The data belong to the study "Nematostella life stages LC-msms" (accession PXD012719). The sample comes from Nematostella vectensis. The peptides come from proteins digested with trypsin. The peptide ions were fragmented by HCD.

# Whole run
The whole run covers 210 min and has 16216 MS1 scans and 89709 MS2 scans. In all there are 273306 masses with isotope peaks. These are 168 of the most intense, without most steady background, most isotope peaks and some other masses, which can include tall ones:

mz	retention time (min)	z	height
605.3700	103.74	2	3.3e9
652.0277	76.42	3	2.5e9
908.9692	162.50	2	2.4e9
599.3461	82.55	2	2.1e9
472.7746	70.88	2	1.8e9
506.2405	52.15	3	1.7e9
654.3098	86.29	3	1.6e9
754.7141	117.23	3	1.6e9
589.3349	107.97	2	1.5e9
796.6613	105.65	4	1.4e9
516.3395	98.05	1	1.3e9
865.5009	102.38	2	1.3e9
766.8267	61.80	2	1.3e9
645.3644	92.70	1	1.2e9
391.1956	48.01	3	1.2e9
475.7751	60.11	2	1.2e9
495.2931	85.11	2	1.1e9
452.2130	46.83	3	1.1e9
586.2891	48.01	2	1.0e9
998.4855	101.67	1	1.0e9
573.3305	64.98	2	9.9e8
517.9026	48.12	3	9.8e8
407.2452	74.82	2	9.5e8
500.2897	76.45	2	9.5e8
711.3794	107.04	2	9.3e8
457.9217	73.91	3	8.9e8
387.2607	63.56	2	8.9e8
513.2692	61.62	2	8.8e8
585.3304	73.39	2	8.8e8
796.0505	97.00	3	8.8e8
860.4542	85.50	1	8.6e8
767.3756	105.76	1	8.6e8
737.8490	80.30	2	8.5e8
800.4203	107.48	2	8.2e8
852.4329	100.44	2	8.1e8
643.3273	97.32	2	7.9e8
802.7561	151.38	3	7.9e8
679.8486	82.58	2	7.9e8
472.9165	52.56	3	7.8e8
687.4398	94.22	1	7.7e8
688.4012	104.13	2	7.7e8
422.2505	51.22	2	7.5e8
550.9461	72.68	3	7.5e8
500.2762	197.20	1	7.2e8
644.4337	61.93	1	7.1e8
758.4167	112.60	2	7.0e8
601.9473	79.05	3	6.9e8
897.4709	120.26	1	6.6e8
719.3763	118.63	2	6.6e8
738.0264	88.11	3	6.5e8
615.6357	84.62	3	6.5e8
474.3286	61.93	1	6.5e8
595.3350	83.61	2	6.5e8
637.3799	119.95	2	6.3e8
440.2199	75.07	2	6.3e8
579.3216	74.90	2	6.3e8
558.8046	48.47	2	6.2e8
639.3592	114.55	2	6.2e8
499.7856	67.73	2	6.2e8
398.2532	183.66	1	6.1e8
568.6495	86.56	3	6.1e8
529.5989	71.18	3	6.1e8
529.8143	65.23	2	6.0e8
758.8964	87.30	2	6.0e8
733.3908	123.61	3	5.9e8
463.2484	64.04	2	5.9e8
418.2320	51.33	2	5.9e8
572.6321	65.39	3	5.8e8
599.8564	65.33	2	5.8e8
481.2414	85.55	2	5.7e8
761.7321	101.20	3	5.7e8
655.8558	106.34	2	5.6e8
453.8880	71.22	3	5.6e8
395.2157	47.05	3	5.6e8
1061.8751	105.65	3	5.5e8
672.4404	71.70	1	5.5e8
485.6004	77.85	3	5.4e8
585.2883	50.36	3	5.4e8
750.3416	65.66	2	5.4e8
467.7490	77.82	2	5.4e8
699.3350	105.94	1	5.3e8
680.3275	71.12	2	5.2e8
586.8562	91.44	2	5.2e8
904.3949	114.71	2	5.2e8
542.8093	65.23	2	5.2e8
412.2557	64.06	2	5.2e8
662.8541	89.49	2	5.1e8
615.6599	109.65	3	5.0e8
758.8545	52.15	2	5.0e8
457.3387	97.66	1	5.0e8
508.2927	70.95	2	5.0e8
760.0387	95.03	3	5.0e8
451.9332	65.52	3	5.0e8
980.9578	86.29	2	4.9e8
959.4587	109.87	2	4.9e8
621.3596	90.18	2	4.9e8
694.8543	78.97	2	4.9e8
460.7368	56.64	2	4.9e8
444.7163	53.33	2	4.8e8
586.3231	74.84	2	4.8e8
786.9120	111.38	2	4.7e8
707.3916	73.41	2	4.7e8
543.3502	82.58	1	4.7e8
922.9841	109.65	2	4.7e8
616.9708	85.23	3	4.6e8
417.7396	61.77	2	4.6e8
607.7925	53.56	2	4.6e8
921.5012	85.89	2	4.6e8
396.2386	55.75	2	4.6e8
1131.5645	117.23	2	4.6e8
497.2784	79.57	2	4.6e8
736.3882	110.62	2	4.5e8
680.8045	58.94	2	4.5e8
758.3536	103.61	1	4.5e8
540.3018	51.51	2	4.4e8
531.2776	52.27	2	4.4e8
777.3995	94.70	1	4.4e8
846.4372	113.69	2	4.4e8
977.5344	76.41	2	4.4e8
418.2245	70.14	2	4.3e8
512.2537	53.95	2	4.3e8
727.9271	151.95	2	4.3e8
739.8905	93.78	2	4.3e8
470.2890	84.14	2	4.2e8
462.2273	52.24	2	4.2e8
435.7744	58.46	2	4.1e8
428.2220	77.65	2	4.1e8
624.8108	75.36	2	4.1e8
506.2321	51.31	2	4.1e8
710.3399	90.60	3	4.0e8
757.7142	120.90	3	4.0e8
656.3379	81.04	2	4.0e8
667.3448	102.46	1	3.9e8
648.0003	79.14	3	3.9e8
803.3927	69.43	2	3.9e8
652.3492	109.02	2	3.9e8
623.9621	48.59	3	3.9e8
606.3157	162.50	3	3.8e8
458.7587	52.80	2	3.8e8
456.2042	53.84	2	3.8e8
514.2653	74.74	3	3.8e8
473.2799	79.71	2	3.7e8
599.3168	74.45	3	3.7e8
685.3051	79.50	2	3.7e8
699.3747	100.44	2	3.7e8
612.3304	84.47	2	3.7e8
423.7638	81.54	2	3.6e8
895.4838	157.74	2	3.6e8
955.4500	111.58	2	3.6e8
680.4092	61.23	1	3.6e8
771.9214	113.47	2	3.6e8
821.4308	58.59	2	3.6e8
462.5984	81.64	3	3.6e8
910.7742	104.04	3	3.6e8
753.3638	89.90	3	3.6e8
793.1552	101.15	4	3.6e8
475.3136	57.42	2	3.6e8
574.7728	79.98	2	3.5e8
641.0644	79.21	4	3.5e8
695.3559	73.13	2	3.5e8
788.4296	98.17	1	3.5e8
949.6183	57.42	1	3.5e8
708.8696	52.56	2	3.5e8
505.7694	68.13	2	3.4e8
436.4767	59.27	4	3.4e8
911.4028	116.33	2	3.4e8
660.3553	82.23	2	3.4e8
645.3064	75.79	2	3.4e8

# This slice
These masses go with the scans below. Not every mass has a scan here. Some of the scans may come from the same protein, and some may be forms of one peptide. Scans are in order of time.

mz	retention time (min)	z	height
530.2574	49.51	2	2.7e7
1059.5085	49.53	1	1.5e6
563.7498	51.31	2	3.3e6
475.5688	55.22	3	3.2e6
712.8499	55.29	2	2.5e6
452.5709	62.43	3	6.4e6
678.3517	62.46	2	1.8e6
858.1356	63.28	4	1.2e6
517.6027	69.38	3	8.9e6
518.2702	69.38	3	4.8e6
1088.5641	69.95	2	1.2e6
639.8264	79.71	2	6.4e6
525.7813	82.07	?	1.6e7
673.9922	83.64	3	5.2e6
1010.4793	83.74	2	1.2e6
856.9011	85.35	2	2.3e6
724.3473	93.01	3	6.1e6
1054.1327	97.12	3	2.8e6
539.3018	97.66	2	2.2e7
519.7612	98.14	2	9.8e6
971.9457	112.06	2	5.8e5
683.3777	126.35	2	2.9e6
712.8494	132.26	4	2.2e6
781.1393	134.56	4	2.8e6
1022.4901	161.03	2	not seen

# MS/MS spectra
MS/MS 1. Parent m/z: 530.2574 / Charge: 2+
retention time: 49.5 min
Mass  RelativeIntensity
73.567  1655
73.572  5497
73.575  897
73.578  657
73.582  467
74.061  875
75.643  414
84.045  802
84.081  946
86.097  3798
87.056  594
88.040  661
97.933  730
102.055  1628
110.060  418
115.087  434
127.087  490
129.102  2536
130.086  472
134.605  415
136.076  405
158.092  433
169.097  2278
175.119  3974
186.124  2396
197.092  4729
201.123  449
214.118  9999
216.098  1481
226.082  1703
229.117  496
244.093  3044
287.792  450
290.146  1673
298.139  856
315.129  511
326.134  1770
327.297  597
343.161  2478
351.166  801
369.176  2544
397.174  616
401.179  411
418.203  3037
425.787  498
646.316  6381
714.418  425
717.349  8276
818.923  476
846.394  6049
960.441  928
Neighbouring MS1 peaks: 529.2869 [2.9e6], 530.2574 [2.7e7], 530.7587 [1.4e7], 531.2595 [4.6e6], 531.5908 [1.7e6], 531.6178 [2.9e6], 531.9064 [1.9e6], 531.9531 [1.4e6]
Annotation:
m/z 175.119: y1+
m/z 290.146: y2+
m/z 418.203: y3+
m/z 646.316: y5+
m/z 717.349: y6+
m/z 846.394: y7+
m/z 960.441: y8+
m/z 214.118: b2+
m/z 343.161: b3+
m/z 158.092: y1-NH3+
m/z 401.179: y3-NH3+
m/z 197.092: b2-NH3+
m/z 326.134: b3-NH3+
m/z 397.174: b4-NH3+
m/z 186.124: a2+
m/z 201.123: int DL-CO
m/z 216.098: int NE-CO
m/z 226.082: int NE-H2O
m/z 229.117: int DL
m/z 244.093: int NE
m/z 315.129: int NEA
m/z 84.045: E-H2O immonium
m/z 86.097: L/I immonium
m/z 87.056: N immonium
m/z 88.040: D immonium
m/z 102.055: E immonium
Possible peptides:
1) VNEADLQDR: very strong
From: Serine/arginine-rich splicing factor 2 (NEMVEDRAFT_v1g172093, A7SMB0)

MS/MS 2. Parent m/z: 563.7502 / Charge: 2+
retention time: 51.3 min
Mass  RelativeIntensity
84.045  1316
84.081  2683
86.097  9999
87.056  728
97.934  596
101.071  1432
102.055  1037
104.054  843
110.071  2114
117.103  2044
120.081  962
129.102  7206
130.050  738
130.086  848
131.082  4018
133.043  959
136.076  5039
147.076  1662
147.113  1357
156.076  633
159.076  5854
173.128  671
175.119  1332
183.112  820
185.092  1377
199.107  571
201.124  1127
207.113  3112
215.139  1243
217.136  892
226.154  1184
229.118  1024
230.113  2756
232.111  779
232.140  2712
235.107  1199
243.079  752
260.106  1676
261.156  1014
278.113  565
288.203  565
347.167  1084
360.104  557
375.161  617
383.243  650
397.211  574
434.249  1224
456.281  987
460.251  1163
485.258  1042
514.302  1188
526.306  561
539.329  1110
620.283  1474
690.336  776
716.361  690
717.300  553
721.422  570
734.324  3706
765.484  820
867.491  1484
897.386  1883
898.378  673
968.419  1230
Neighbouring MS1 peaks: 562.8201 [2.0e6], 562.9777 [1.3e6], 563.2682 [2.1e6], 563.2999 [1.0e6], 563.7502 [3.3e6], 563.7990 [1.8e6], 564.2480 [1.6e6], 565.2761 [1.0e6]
Annotation:
m/z 175.119: y1+
m/z 232.140: y2+
m/z 347.167: y3+
m/z 460.251: y4+
m/z 620.283: y5+
m/z 734.324: y6+
m/z 897.386: y7+
m/z 968.419: y8+
m/z 159.076: b2+
m/z 230.113: b3+
m/z 717.300: y6-NH3+
m/z 375.161: b4-H2O+
m/z 131.082: a2+
m/z 201.124: int LD-CO
m/z 207.113: int AY-CO
m/z 229.118: int LD
m/z 235.107: int AY
m/z 278.113: int YN
m/z 86.097: L/I immonium
m/z 87.056: N immonium
m/z 133.043: C(cam) immonium
m/z 136.076: Y immonium
Possible peptides:
1) SAAYNC[Carbamidomethyl]LDGR: very strong
From: Uncharacterized protein (NEMVEDRAFT_v1g91061, A7RRW9)

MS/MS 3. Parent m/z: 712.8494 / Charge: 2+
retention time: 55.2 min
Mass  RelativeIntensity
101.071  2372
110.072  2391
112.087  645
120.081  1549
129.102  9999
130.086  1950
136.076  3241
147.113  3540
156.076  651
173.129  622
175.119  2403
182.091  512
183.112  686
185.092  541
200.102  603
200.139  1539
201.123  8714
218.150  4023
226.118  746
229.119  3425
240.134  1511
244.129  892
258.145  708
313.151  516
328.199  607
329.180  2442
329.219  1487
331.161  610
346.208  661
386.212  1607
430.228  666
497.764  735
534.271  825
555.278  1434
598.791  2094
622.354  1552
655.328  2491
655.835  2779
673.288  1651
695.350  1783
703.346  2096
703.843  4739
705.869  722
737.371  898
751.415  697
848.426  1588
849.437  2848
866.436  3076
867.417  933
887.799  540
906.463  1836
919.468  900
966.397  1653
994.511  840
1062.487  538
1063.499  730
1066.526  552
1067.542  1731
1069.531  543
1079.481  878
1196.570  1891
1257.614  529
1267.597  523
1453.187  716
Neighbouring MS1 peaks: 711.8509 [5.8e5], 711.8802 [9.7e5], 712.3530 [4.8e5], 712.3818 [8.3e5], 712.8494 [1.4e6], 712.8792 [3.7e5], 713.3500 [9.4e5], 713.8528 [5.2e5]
Annotation:
m/z 147.113: y1+
m/z 218.150: y2+
m/z 346.208: y3+
m/z 622.354: y5+
m/z 737.371: y6+
m/z 866.436: y7+
m/z 994.511: y8+
m/z 497.764: y8++
m/z 555.278: y9++
m/z 1196.570: y10+
m/z 598.791: y10++
m/z 655.328: y11++
m/z 229.119: b2+
m/z 966.397: b8+
m/z 1079.481: b9+
m/z 129.102: y1-H2O+
m/z 130.086: y1-NH3+
m/z 200.139: y2-H2O+
m/z 328.199: y3-H2O+
m/z 329.180: y3-NH3+
m/z 848.426: y7-H2O+
m/z 201.123: a2+
m/z 703.843: prec-H2O++
m/z 200.102: int QA
m/z 240.134: int KE-H2O
m/z 244.129: int DK
m/z 258.145: int KE
m/z 313.151: int SDK-H2O
m/z 331.161: int SDK
m/z 101.071: Q immonium
m/z 136.076: Y immonium
m/z 655.835: y11++ isotope
Possible peptides:
1) DLSDKEDYIQAK: very strong
From: Tubulin-specific chaperone A (NEMVEDRAFT_v1g184658, A7S1Y3)

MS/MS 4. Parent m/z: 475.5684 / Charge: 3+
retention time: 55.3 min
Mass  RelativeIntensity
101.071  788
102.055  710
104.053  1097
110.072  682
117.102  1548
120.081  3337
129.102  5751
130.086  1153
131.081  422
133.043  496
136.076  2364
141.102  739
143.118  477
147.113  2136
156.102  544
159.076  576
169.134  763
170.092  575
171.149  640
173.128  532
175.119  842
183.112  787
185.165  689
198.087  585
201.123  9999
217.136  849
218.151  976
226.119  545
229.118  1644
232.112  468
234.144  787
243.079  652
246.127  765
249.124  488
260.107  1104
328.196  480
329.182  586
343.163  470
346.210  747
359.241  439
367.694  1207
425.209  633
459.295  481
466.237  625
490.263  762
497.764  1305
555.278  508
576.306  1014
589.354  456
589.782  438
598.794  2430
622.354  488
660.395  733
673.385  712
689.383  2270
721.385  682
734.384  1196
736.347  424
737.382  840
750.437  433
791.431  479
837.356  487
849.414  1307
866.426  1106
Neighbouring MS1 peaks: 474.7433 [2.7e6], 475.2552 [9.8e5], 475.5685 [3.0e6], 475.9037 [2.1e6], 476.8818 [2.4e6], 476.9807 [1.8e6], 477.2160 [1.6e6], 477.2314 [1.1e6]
Same neutral mass as scan 3, in a different charge state and at about the same time. Recurring here: scan 3's y2+, y3+, y5+, y6+, y7+, y8++, y9++ and y10++.
Annotation:
m/z 147.113: y1+
m/z 218.151: y2+
m/z 346.210: y3+
m/z 459.295: y4+
m/z 622.354: y5+
m/z 737.382: y6+
m/z 866.426: y7+
m/z 497.764: y8++
m/z 555.278: y9++
m/z 598.794: y10++
m/z 229.118: b2+
m/z 129.102: y1-H2O+
m/z 130.086: y1-NH3+
m/z 328.196: y3-H2O+
m/z 329.182: y3-NH3+
m/z 201.123: a2+
m/z 101.071: Q immonium
m/z 102.055: E immonium
m/z 136.076: Y immonium
Possible peptides:
1) DLSDKEDYIQAK: very strong
From: Tubulin-specific chaperone A (NEMVEDRAFT_v1g184658, A7S1Y3)

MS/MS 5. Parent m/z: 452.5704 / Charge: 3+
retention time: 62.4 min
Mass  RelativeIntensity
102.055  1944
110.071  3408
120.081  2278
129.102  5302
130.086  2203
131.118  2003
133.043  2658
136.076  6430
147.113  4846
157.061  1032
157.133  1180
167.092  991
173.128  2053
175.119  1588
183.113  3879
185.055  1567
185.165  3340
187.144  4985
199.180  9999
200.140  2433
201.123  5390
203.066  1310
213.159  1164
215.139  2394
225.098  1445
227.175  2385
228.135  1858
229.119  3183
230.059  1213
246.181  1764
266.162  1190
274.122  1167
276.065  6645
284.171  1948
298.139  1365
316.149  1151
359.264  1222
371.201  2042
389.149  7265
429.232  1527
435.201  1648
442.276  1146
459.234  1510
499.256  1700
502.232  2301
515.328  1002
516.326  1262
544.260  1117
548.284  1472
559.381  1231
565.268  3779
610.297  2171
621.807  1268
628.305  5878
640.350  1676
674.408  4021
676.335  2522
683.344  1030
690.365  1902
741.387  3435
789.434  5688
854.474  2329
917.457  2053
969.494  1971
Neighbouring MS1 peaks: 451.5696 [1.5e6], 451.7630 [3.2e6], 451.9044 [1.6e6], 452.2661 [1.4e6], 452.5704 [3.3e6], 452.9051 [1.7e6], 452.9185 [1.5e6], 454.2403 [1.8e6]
Annotation:
m/z 147.113: y1+
m/z 284.171: y2+
m/z 371.201: y3+
m/z 499.256: y4+
m/z 628.305: y5+
m/z 741.387: y6+
m/z 854.474: y7+
m/z 969.494: y8+
m/z 565.268: y9++
m/z 621.807: y10++
m/z 227.175: b2+
m/z 502.232: b4+
m/z 129.102: y1-H2O+
m/z 130.086: y1-NH3+
m/z 266.162: y2-H2O+
m/z 610.297: y5-H2O+
m/z 199.180: a2+
m/z 389.149: int IC[Carbamidomethyl]D
m/z 102.055: E immonium
m/z 110.071: H immonium
m/z 133.043: C(cam) immonium
Possible peptides:
1) IIC[Carbamidomethyl]DLIEQSHK: very strong
From: Uncharacterized protein (NEMVEDRAFT_v1g91061, A7RRW9)

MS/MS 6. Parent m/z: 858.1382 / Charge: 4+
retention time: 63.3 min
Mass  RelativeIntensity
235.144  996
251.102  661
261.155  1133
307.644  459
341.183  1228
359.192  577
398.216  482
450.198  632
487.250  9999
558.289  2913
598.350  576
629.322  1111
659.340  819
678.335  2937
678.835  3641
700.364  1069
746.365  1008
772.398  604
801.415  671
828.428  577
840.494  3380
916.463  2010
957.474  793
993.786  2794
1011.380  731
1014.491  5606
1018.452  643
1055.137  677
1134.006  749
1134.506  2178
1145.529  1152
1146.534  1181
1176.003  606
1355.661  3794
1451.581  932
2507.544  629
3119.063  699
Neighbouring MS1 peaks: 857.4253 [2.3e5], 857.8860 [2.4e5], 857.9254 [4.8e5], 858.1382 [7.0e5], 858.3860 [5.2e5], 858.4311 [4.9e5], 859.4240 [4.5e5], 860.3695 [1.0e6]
Annotation:
m/z 659.340: y5+
m/z 746.365: y6+
m/z 916.463: y8+
m/z 1134.006: y20++
m/z 993.786: y26+++
m/z 251.102: b2+
m/z 450.198: b4+
m/z 1014.491: y9-NH3+
m/z 1145.529: b10-NH3+
m/z 1018.452: b18-H2O++
m/z 1134.506: y20++ isotope
m/z 1146.534: b10-NH3+ isotope
Possible peptides:
1) YSQAPTQEEKPADDSYDKSEQDGISPHMFK via the M+1 peak: weak
From: Ubiquitin carboxyl-terminal hydrolase (NEMVEDRAFT_v1g78936, A7REZ3), if the peptide is right

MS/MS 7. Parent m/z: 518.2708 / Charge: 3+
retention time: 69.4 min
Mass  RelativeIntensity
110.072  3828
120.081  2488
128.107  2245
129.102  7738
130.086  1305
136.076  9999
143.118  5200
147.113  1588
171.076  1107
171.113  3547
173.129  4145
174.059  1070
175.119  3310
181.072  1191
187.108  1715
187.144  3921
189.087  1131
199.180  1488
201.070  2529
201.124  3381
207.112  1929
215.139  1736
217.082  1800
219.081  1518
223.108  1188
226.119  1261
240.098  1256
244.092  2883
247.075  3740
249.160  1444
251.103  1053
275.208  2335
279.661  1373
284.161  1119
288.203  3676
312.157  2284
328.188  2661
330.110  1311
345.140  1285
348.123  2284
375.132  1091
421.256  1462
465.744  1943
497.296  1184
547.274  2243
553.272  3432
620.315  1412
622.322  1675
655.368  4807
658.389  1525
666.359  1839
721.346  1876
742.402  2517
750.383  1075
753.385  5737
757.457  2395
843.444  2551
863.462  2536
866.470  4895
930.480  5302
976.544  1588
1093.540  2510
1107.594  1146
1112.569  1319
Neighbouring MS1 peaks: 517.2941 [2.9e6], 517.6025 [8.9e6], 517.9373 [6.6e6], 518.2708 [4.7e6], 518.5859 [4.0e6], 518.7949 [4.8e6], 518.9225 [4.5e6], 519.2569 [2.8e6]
Annotation:
m/z 147.113: y1+
m/z 275.208: y2+
m/z 622.322: y5+
m/z 750.383: y6+
m/z 863.462: y7+
m/z 976.544: y8+
m/z 1107.594: y9+
m/z 201.124: b2+
m/z 129.102: y1-H2O+
m/z 130.086: y1-NH3+
m/z 187.108: y3-NH3++
m/z 173.129: a2+
Possible peptides:
1) VTDQMLLQTMDKK via the M+2 peak: strong
From: Uncharacterized protein (NEMVEDRAFT_v1g91061, A7RRW9)

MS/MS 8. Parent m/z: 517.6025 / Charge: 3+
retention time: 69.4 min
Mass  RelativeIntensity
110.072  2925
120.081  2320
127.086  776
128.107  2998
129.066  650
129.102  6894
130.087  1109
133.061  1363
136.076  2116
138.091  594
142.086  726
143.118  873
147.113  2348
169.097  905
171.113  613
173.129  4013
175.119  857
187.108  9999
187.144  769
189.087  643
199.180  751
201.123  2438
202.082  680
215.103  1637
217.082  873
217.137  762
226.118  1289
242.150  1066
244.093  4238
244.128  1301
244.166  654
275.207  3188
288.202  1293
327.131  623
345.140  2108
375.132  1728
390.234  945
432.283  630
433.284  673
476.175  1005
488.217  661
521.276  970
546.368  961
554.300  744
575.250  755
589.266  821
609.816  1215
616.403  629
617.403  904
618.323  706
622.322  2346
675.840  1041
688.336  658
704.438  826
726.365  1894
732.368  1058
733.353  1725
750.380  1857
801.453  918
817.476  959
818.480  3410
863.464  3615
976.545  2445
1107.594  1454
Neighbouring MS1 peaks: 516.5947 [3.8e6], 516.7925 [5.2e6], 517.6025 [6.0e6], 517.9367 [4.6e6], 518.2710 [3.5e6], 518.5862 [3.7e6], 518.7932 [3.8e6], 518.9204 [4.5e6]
Annotation:
m/z 147.113: y1+
m/z 275.207: y2+
m/z 390.234: y3+
m/z 521.276: y4+
m/z 622.322: y5+
m/z 750.380: y6+
m/z 863.464: y7+
m/z 976.545: y8+
m/z 1107.594: y9+
m/z 554.300: y9++
m/z 618.323: y10++
m/z 675.840: y11++
m/z 726.365: y12++
m/z 201.123: b2+
m/z 575.250: b5+
m/z 688.336: b6+
m/z 129.102: y1-H2O+
m/z 130.087: y1-NH3+
m/z 187.108: y3-NH3++
m/z 732.368: y6-H2O+
m/z 733.353: y6-NH3+
m/z 609.816: y10-NH3++
m/z 173.129: a2+
m/z 189.087: int TD-CO
m/z 217.082: int TD
m/z 242.150: int LQ
m/z 244.093: int DQ
m/z 244.128: int DK
m/z 327.131: int TDQ-H2O
m/z 345.140: int TDQ
m/z 375.132: int DQM
m/z 488.217: int DQML
Possible peptides:
1) VTDQMLLQTMDKK: very strong
From: Uncharacterized protein (NEMVEDRAFT_v1g91061, A7RRW9)

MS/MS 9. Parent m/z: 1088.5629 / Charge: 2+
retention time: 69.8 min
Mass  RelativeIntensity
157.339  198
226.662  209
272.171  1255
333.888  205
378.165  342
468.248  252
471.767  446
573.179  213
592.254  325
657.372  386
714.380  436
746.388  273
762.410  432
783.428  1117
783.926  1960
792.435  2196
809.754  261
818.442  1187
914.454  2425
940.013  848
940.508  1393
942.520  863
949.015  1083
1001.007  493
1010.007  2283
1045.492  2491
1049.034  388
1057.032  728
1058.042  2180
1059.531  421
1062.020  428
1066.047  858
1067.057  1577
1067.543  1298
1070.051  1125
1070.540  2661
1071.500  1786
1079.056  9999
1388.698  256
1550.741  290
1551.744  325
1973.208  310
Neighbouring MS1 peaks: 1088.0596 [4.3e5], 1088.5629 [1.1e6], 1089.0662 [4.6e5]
Annotation:
m/z 272.171: y2+
m/z 657.372: y5+
m/z 942.520: y7+
m/z 792.435: y13++
m/z 949.015: y16++
m/z 378.165: b3+
m/z 592.254: b5+
m/z 1001.007: b17++
m/z 783.428: y13-H2O++
m/z 783.926: y13-NH3++
m/z 940.013: y16-H2O++
m/z 940.508: y16-NH3++
m/z 1079.056: prec-H2O++
Possible peptides:
1) YDVVDVQVISDRETQRPR via the M+1 peak: strong
From: Serine/arginine-rich splicing factor 2 (NEMVEDRAFT_v1g172093, A7SMB0)

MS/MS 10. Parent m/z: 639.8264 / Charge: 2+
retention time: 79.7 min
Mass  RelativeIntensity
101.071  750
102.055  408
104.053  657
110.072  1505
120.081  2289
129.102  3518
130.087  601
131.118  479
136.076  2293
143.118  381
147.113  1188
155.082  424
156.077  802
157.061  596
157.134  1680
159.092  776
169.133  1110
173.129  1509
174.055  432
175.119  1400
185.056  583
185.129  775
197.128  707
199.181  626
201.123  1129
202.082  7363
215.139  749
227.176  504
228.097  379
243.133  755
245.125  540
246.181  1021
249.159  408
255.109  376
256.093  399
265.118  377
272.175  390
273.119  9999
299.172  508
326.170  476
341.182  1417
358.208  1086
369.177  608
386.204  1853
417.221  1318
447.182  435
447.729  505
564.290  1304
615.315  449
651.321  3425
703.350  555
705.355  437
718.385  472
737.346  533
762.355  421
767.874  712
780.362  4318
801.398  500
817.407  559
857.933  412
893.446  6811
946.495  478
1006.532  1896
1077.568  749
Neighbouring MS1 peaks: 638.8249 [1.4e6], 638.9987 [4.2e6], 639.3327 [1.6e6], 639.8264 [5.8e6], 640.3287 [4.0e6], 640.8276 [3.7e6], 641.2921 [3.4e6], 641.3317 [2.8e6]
Annotation:
m/z 175.119: y1+
m/z 417.221: y4+
m/z 564.290: y5+
m/z 651.321: y6+
m/z 780.362: y7+
m/z 893.446: y8+
m/z 1006.532: y9+
m/z 1077.568: y10+
m/z 202.082: b2+
m/z 273.119: b3+
m/z 386.204: b4+
m/z 762.355: y7-H2O+
m/z 185.056: b2-NH3+
m/z 255.109: b3-H2O+
m/z 256.093: b3-NH3+
m/z 369.177: b4-NH3+
m/z 245.125: a3+
m/z 358.208: a4+
m/z 157.134: int AI-CO
m/z 185.129: int AI
m/z 199.181: int IL-CO
m/z 215.139: int LE-CO
m/z 227.176: int IL
m/z 243.133: int LE
m/z 299.172: int NAI
m/z 102.055: E immonium
m/z 120.081: F immonium
Possible peptides:
1) SNAILESFGNAR: very strong
From: Uncharacterized protein (NEMVEDRAFT_v1g91061, A7RRW9)

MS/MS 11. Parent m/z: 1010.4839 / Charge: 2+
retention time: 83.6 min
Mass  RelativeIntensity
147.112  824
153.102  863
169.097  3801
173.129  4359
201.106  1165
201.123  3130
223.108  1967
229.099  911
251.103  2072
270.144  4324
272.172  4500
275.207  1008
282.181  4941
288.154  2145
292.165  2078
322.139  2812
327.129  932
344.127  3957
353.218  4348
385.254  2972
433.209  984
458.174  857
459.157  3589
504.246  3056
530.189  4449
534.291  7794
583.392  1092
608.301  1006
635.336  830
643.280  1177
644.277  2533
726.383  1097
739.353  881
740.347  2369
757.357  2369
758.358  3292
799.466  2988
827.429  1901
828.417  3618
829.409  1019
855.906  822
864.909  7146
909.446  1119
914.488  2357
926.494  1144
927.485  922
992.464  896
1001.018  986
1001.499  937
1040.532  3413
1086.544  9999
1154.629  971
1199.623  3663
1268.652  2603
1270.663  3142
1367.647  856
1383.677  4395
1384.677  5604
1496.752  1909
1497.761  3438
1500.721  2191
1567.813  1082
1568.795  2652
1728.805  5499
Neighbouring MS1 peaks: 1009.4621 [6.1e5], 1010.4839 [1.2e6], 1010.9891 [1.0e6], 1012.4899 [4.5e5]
Annotation:
m/z 272.172: y2+
m/z 385.254: y3+
m/z 583.392: y5+
m/z 799.466: y7+
m/z 914.488: y8+
m/z 1086.544: y10+
m/z 1199.623: y11+
m/z 1270.663: y12+
m/z 1500.721: y14+
m/z 1728.805: y16+
m/z 864.909: y16++
m/z 292.165: b2+
m/z 855.906: y16-H2O++
m/z 344.127: int PMD
m/z 459.157: int PMDD
m/z 530.189: int PMDDA
Possible peptides:
1) YKPMDDAIGDDSEVVIPR: very strong
From: Cation-dependent mannose-6-phosphate receptor (NEMVEDRAFT_v1g239723, A7RP75)

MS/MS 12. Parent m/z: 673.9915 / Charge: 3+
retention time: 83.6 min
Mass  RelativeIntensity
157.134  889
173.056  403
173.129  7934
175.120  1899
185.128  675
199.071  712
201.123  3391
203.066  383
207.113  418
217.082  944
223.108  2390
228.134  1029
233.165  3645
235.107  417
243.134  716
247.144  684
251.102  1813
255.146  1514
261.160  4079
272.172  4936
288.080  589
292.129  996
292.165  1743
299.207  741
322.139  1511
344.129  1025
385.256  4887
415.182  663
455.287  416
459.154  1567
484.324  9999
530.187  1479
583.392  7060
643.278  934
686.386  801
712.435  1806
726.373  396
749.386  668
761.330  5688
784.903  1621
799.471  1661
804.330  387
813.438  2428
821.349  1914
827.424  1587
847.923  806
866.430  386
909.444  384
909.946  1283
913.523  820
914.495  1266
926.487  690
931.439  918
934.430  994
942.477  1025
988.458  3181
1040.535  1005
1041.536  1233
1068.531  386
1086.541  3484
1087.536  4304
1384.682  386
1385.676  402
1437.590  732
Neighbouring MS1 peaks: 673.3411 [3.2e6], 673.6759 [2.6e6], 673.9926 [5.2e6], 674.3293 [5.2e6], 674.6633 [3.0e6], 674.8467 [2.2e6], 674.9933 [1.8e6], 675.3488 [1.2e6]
The same neutral mass as scan 11, at another charge and at about the same time. Shared peaks include that scan's b2+, y2+, y3+, y5+, y7+, y8+ and y10+.
Annotation:
m/z 175.120: y1+
m/z 272.172: y2+
m/z 385.256: y3+
m/z 484.324: y4+
m/z 583.392: y5+
m/z 712.435: y6+
m/z 799.471: y7+
m/z 914.495: y8+
m/z 1086.541: y10+
m/z 292.165: b2+
m/z 821.349: b7+
m/z 934.430: b8+
m/z 1437.590: b13+
m/z 255.146: y2-NH3+
m/z 1068.531: y10-H2O+
m/z 804.330: b7-NH3+
m/z 288.080: int GDD
m/z 344.129: int PMD
m/z 415.182: int DDAI
m/z 459.154: int PMDD
m/z 643.278: int PMDDAI
m/z 1087.536: y10+ isotope
Possible peptides:
1) YKPMDDAIGDDSEVVIPR: strong
From: Cation-dependent mannose-6-phosphate receptor (NEMVEDRAFT_v1g239723, A7RP75)
Another precursor seems to contribute: SLSYALDDLNVTSNSYKK/3 at m/z 673.34, with b2+ 201.123, y6+ 726.373, y7+ 827.424, y8+ 926.487, y9+ 1040.535

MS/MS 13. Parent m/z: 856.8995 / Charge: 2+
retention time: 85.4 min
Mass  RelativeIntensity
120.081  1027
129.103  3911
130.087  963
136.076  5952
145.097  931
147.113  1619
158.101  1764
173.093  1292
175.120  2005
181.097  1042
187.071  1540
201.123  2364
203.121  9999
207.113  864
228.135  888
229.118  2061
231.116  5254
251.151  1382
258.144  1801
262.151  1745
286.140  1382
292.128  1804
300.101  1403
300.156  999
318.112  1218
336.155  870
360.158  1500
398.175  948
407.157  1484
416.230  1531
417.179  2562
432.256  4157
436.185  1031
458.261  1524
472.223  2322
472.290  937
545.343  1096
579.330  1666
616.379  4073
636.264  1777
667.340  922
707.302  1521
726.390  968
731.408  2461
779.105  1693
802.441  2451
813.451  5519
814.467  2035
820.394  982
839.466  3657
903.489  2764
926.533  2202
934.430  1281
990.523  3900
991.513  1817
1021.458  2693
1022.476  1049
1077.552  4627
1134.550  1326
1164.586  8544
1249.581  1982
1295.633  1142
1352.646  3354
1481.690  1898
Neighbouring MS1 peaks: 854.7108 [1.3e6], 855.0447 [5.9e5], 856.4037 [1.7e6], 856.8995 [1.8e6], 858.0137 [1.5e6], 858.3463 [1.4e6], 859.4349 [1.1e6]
Annotation:
m/z 147.113: y1+
m/z 436.185: y3+
m/z 636.264: y5+
m/z 707.302: y6+
m/z 820.394: y7+
m/z 934.430: y8+
m/z 1021.458: y9+
m/z 1134.550: y10+
m/z 1249.581: y11+
m/z 173.093: b2+
m/z 336.155: b3+
m/z 129.103: y1-H2O+
m/z 130.087: y1-NH3+
m/z 258.144: y2-H2O+
m/z 145.097: a2+
m/z 136.076: Y immonium
Possible peptides:
1) TAYQDLSNLAAEC[Carbamidomethyl]EK: strong
From: Tubulin-specific chaperone A (NEMVEDRAFT_v1g184658, A7S1Y3)
Another precursor seems to contribute: MVEGMSSSTADALGLSR/2 at m/z 856.40, with y1+ 175.120, b2+ 231.116, y2+ 262.151, b3+ 360.158, b4+ 417.179, y4+ 432.256, y5+ 545.343, y6+ 616.379, y7+ 731.408, y8+ 802.441, y9+ 903.489, y10+ 990.523, y11+ 1077.552, y12+ 1164.586, y13+ 1295.633, y14+ 1352.646, y15+ 1481.690

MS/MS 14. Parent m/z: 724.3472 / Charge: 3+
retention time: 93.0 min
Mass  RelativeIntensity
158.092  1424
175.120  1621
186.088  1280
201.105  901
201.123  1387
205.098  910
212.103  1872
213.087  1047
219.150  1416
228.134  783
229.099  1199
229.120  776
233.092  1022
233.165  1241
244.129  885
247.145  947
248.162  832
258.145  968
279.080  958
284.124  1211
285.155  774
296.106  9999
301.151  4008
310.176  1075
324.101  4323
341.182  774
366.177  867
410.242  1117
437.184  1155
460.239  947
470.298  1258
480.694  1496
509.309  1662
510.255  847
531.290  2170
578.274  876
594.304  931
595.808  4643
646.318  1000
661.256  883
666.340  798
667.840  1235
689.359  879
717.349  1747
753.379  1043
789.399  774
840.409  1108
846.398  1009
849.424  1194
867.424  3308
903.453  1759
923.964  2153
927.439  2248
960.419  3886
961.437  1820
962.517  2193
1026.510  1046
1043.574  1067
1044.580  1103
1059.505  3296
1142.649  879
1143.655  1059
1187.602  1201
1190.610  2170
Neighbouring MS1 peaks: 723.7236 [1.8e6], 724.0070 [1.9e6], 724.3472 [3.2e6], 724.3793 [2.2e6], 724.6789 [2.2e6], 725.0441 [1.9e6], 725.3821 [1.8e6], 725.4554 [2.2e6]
Annotation:
m/z 175.120: y1+
m/z 531.290: y4+
m/z 646.318: y5+
m/z 717.349: y6+
m/z 846.398: y7+
m/z 1059.505: y9+
m/z 1187.602: y10+
m/z 594.304: y10++
m/z 667.840: y11++
m/z 867.424: y15++
m/z 923.964: y16++
m/z 324.101: b2+
m/z 437.184: b3+
m/z 158.092: y1-NH3+
m/z 296.106: a2+
m/z 285.155: int IGN
Possible peptides:
1) C[Carbamidomethyl]YIGNLDFKVNEADLQDR via the M+1 peak: very strong
From: Serine/arginine-rich splicing factor 2 (NEMVEDRAFT_v1g172093, A7SMB0)

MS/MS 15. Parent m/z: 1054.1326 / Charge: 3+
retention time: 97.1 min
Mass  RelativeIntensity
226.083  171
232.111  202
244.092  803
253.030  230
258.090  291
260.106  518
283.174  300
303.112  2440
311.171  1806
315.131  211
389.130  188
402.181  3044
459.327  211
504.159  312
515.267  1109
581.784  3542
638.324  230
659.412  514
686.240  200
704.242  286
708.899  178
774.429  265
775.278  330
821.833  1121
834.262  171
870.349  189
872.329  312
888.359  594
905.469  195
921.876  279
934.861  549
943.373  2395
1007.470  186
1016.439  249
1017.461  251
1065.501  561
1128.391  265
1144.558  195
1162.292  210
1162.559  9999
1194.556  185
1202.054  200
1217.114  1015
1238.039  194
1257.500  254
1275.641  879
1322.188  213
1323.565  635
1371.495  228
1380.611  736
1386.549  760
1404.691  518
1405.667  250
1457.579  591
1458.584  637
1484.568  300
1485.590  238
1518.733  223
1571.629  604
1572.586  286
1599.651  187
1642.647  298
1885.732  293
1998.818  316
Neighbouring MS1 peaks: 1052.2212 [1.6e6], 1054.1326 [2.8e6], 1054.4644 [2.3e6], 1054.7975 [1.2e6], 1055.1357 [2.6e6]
Annotation: nothing assigned
Possible peptides: unidentified

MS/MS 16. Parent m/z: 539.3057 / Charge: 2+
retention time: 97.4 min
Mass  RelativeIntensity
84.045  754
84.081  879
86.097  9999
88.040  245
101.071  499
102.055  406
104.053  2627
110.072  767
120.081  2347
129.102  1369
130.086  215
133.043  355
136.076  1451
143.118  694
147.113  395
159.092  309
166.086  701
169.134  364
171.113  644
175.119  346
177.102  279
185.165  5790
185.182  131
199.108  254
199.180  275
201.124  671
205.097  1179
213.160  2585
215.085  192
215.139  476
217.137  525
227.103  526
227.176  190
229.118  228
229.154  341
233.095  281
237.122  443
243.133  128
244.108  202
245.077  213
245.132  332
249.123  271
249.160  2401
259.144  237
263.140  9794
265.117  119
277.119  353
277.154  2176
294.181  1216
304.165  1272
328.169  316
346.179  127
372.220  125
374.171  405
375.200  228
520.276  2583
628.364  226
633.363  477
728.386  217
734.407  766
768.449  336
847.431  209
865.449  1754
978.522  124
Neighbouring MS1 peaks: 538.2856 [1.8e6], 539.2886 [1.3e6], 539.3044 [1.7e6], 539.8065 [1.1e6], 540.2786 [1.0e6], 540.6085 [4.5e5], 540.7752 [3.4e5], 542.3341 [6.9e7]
Annotation:
m/z 147.113: y1+
m/z 294.181: y2+
m/z 520.276: y4+
m/z 633.363: y5+
m/z 734.407: y6+
m/z 865.449: y7+
m/z 213.160: b2+
m/z 129.102: y1-H2O+
m/z 130.086: y1-NH3+
m/z 277.154: y2-NH3+
m/z 847.431: y7-H2O+
m/z 185.165: a2+
m/z 199.108: int PE-CO
m/z 215.085: int MT-H2O
m/z 215.139: int TL
m/z 217.137: int LM-CO
m/z 227.103: int PE
m/z 233.095: int MT
m/z 245.132: int LM
m/z 249.123: int EF-CO
m/z 277.119: int EF
m/z 328.169: int LMT-H2O
m/z 346.179: int LMT
m/z 374.171: int PEF
m/z 84.045: E-H2O immonium
m/z 84.081: K-NH3 immonium
m/z 86.097: L/I immonium
m/z 102.055: E immonium
m/z 104.053: M immonium
m/z 120.081: F immonium
Possible peptides:
1) VLMTLPEFK: very strong
From: Ubiquitin carboxyl-terminal hydrolase (NEMVEDRAFT_v1g78936, A7REZ3)

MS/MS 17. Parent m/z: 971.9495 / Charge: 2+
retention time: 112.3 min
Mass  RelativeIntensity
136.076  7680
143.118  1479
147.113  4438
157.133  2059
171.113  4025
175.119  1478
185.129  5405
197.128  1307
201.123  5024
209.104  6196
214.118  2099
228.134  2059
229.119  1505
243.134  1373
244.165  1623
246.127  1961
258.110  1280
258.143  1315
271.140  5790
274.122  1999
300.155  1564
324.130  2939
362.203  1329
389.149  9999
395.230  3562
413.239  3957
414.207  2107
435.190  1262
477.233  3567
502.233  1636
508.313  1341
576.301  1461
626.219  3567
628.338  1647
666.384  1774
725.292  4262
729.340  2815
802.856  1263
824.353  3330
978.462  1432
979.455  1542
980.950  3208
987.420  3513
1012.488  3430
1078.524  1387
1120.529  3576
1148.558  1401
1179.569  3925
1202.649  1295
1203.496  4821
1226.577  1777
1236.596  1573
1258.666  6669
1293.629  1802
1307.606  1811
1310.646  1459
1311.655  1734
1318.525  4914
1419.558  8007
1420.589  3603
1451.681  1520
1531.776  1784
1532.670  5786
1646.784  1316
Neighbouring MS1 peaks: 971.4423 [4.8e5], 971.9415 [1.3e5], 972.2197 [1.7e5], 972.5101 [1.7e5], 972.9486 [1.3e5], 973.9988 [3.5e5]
Annotation: nothing assigned
Possible peptides: no confident match

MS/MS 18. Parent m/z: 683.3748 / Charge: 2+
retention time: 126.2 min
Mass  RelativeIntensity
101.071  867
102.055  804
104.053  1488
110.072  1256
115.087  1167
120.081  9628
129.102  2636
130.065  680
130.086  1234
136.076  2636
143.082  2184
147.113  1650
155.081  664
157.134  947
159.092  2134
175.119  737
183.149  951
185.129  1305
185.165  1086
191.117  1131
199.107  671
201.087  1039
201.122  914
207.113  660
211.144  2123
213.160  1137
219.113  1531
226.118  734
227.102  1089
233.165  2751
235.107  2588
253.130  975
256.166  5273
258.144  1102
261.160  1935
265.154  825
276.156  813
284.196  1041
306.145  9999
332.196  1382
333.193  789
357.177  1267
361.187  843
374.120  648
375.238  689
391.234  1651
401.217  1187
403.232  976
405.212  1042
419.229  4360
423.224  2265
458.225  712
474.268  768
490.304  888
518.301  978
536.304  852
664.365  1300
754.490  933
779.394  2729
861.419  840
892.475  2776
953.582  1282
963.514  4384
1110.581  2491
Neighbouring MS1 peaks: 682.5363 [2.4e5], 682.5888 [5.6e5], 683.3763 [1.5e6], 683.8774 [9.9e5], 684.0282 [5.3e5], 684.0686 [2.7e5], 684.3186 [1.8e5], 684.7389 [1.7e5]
Annotation:
m/z 147.113: y1+
m/z 276.156: y2+
m/z 423.224: y3+
m/z 536.304: y4+
m/z 664.365: y5+
m/z 779.394: y6+
m/z 892.475: y7+
m/z 963.514: y8+
m/z 1110.581: y9+
m/z 143.082: b2+
m/z 256.166: b3+
m/z 403.232: b4+
m/z 474.268: b5+
m/z 129.102: y1-H2O+
m/z 130.086: y1-NH3+
m/z 258.144: y2-H2O+
m/z 405.212: y3-H2O+
m/z 518.301: y4-H2O+
m/z 115.087: a2+
m/z 375.238: a4+
m/z 332.196: int ALF
m/z 357.177: int IDQ
m/z 101.071: Q immonium
m/z 102.055: E immonium
m/z 120.081: F immonium
Possible peptides:
1) AALFAIDQLFEK: very strong
From: Methionine synthase (NEMVEDRAFT_v1g245922, A7SKT1)

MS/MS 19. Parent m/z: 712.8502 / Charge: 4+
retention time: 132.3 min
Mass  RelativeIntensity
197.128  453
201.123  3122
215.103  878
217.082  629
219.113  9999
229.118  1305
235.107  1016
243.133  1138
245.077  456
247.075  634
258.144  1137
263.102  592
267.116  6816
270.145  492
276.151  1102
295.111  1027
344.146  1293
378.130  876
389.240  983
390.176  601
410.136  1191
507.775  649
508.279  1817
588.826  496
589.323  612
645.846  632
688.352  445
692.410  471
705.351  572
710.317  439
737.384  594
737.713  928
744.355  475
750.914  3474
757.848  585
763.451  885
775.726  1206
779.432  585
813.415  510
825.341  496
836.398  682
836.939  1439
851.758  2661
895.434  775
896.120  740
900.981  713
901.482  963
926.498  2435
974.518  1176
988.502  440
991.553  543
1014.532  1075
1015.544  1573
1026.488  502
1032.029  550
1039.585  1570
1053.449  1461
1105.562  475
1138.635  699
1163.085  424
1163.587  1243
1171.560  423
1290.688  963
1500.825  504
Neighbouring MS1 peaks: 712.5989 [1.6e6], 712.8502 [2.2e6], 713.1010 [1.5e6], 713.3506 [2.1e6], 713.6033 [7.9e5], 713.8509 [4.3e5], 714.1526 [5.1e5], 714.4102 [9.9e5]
Annotation:
m/z 276.151: y2+
m/z 389.240: y3+
m/z 779.432: y6+
m/z 926.498: y7+
m/z 1039.585: y8+
m/z 588.826: y9++
m/z 1290.688: y11+
m/z 645.846: y11++
m/z 1500.825: y13+
m/z 750.914: y13++
m/z 836.939: y15++
m/z 900.981: y16++
m/z 974.518: y17++
m/z 1032.029: y18++
m/z 688.352: y18+++
m/z 1105.562: y19++
m/z 737.384: y19+++
m/z 1163.085: y20++
m/z 775.726: y20+++
m/z 813.415: y21+++
m/z 851.758: y22+++
m/z 895.434: y23+++
m/z 295.111: b2+
m/z 410.136: b3+
m/z 258.144: y2-H2O+
m/z 267.116: a2+
m/z 201.123: int DI-CO
m/z 229.118: int DI
m/z 235.107: int DF-CO
m/z 243.133: int LE
m/z 247.075: int MD
m/z 263.102: int DF
m/z 344.146: int DID
m/z 378.130: int DFD
m/z 589.323: y9++ isotope
m/z 737.713: y19+++ isotope
m/z 901.482: y16++ isotope
m/z 1163.587: y20++ isotope
Possible peptides:
1) YMDIDFDFKGDPIGGHIFNYLLEK via the M+1 peak: very strong
From: Uncharacterized protein (NEMVEDRAFT_v1g91061, A7RRW9)

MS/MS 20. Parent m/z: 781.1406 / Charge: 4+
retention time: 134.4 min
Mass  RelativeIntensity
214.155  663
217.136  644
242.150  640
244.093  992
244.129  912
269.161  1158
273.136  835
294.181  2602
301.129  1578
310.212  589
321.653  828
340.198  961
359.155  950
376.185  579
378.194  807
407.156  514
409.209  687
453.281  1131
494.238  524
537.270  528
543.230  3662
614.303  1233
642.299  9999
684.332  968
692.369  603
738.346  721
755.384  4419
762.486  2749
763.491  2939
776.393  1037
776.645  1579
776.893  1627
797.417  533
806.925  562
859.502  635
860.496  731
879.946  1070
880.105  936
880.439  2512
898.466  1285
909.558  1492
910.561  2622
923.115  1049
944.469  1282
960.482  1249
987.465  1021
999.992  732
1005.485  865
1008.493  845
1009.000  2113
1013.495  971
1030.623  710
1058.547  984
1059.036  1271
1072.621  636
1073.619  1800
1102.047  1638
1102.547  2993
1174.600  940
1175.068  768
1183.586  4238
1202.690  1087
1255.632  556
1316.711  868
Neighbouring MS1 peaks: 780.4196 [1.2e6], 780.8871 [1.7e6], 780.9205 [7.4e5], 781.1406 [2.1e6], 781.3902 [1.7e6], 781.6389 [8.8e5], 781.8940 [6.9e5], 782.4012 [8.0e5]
Annotation:
m/z 294.181: y2+
m/z 409.209: y3+
m/z 537.270: y4+
m/z 684.332: y5+
m/z 797.417: y6+
m/z 898.466: y7+
m/z 1013.495: y8+
m/z 1255.632: y10+
m/z 692.369: y11++
m/z 879.946: y14++
m/z 944.469: y15++
m/z 1009.000: y16++
m/z 1102.047: y18++
m/z 1183.586: y19++
m/z 301.129: b2+
m/z 543.230: b5+
m/z 642.299: b6+
m/z 321.653: b6++
m/z 755.384: b7+
m/z 378.194: b7++
m/z 1005.485: b9+
m/z 999.992: y16-H2O++
m/z 1175.068: y19-NH3++
m/z 987.465: b9-H2O+
m/z 494.238: b9-H2O++
m/z 273.136: a2+
m/z 614.303: a6+
m/z 776.393: prec-H2O++++
m/z 244.093: int QD
m/z 244.129: int DK
m/z 376.185: int FLD
m/z 776.645: prec-H2O++++ isotope
m/z 776.893: prec-H2O++++ 2nd isotope
m/z 1102.547: y18++ isotope
Possible peptides:
1) HYAGNVIYSVEEFLDKNKDTLFQDFK via the M+1 peak: very strong
From: Uncharacterized protein (NEMVEDRAFT_v1g91061, A7RRW9)

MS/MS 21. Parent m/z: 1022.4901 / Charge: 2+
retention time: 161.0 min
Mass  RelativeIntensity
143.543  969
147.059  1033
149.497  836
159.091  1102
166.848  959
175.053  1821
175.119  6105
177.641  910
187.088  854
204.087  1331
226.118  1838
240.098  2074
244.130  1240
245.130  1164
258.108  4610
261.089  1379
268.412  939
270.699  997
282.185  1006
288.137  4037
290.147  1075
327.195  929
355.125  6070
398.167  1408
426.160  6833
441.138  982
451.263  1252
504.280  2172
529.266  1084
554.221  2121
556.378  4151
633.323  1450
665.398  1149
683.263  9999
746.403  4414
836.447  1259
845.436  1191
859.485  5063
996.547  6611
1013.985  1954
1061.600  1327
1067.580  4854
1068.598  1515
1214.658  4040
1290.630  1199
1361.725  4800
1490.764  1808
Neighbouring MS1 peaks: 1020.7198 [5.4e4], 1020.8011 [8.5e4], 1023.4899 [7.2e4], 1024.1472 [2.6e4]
Annotation:
m/z 175.119: y1+
m/z 290.147: y2+
m/z 504.280: y4+
m/z 633.323: y5+
m/z 746.403: y6+
m/z 859.485: y7+
m/z 996.547: y8+
m/z 1067.580: y9+
m/z 1214.658: y10+
m/z 1361.725: y11+
m/z 1490.764: y12+
m/z 845.436: y14++
m/z 240.098: b2+
m/z 355.125: b3+
m/z 426.160: b4+
m/z 554.221: b5+
m/z 683.263: b6+
m/z 398.167: a4+
m/z 1013.985: prec-NH3++
m/z 258.108: int QE
Possible peptides:
1) [Gln->pyro-Glu]-QQDAQEFFAHLLETIDR: very strong
From: Ubiquitin carboxyl-terminal hydrolase (NEMVEDRAFT_v1g78936, A7REZ3)

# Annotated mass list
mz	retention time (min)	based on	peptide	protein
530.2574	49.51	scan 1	VNEADLQDR	Serine/arginine-rich splicing factor 2 (A7SMB0)
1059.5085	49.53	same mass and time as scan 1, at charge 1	VNEADLQDR	Serine/arginine-rich splicing factor 2 (A7SMB0)
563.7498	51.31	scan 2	SAAYNC[Carbamidomethyl]LDGR	Uncharacterized protein (A7RRW9)
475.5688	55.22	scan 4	DLSDKEDYIQAK	Tubulin-specific chaperone A (A7S1Y3)
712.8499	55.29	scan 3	DLSDKEDYIQAK	Tubulin-specific chaperone A (A7S1Y3)
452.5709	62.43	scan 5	IIC[Carbamidomethyl]DLIEQSHK	Uncharacterized protein (A7RRW9)
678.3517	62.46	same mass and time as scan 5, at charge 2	IIC[Carbamidomethyl]DLIEQSHK	Uncharacterized protein (A7RRW9)
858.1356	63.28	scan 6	YSQAPTQEEKPADDSYDKSEQDGISPHMFK via the M+1 peak (uncertain)	Ubiquitin carboxyl-terminal hydrolase (A7REZ3), if the peptide is right
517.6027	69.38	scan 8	VTDQMLLQTMDKK	Uncharacterized protein (A7RRW9)
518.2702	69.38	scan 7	VTDQMLLQTMDKK via the M+2 peak	Uncharacterized protein (A7RRW9)
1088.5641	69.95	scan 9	YDVVDVQVISDRETQRPR via the M+1 peak	Serine/arginine-rich splicing factor 2 (A7SMB0)
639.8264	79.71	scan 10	SNAILESFGNAR	Uncharacterized protein (A7RRW9)
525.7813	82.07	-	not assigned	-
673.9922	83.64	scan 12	YKPMDDAIGDDSEVVIPR	Cation-dependent mannose-6-phosphate receptor (A7RP75)
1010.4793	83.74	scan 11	YKPMDDAIGDDSEVVIPR	Cation-dependent mannose-6-phosphate receptor (A7RP75)
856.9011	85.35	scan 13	TAYQDLSNLAAEC[Carbamidomethyl]EK	Tubulin-specific chaperone A (A7S1Y3)
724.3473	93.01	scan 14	C[Carbamidomethyl]YIGNLDFKVNEADLQDR via the M+1 peak	Serine/arginine-rich splicing factor 2 (A7SMB0)
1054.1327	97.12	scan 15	not assigned	-
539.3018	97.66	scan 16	VLMTLPEFK	Ubiquitin carboxyl-terminal hydrolase (A7REZ3)
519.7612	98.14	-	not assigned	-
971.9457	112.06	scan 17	not assigned	-
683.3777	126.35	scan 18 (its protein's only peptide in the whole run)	AALFAIDQLFEK	Methionine synthase (A7SKT1) (rests on one peptide)
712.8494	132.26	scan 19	YMDIDFDFKGDPIGGHIFNYLLEK via the M+1 peak	Uncharacterized protein (A7RRW9)
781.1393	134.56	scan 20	HYAGNVIYSVEEFLDKNKDTLFQDFK via the M+1 peak	Uncharacterized protein (A7RRW9)
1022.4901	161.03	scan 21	[Gln->pyro-Glu]-QQDAQEFFAHLLETIDR	Ubiquitin carboxyl-terminal hydrolase (A7REZ3)

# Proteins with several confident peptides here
- Scans 1, 9 and 14: 3 peptides of Serine/arginine-rich splicing factor 2 (NEMVEDRAFT_v1g172093, A7SMB0). These scans cover residues 7-24 and 28-45 of its 139 residues.
- Scans 2, 5, 7, 8, 10, 19 and 20: 6 peptides of Uncharacterized protein (NEMVEDRAFT_v1g91061, A7RRW9). These scans cover residues 141-152, 165-188, 443-453, 469-481, 510-535 and 806-815 of its 1001 residues.
- Scans 3, 4 and 13: 2 peptides of Tubulin-specific chaperone A (NEMVEDRAFT_v1g184658, A7S1Y3). These scans cover residues 76-102 of its 112 residues.
- Scans 16 and 21: 2 peptides of Ubiquitin carboxyl-terminal hydrolase (NEMVEDRAFT_v1g78936, A7REZ3). These scans cover residues 317-325 and 407-423 of its 783 residues. Scan 6 may belong here too.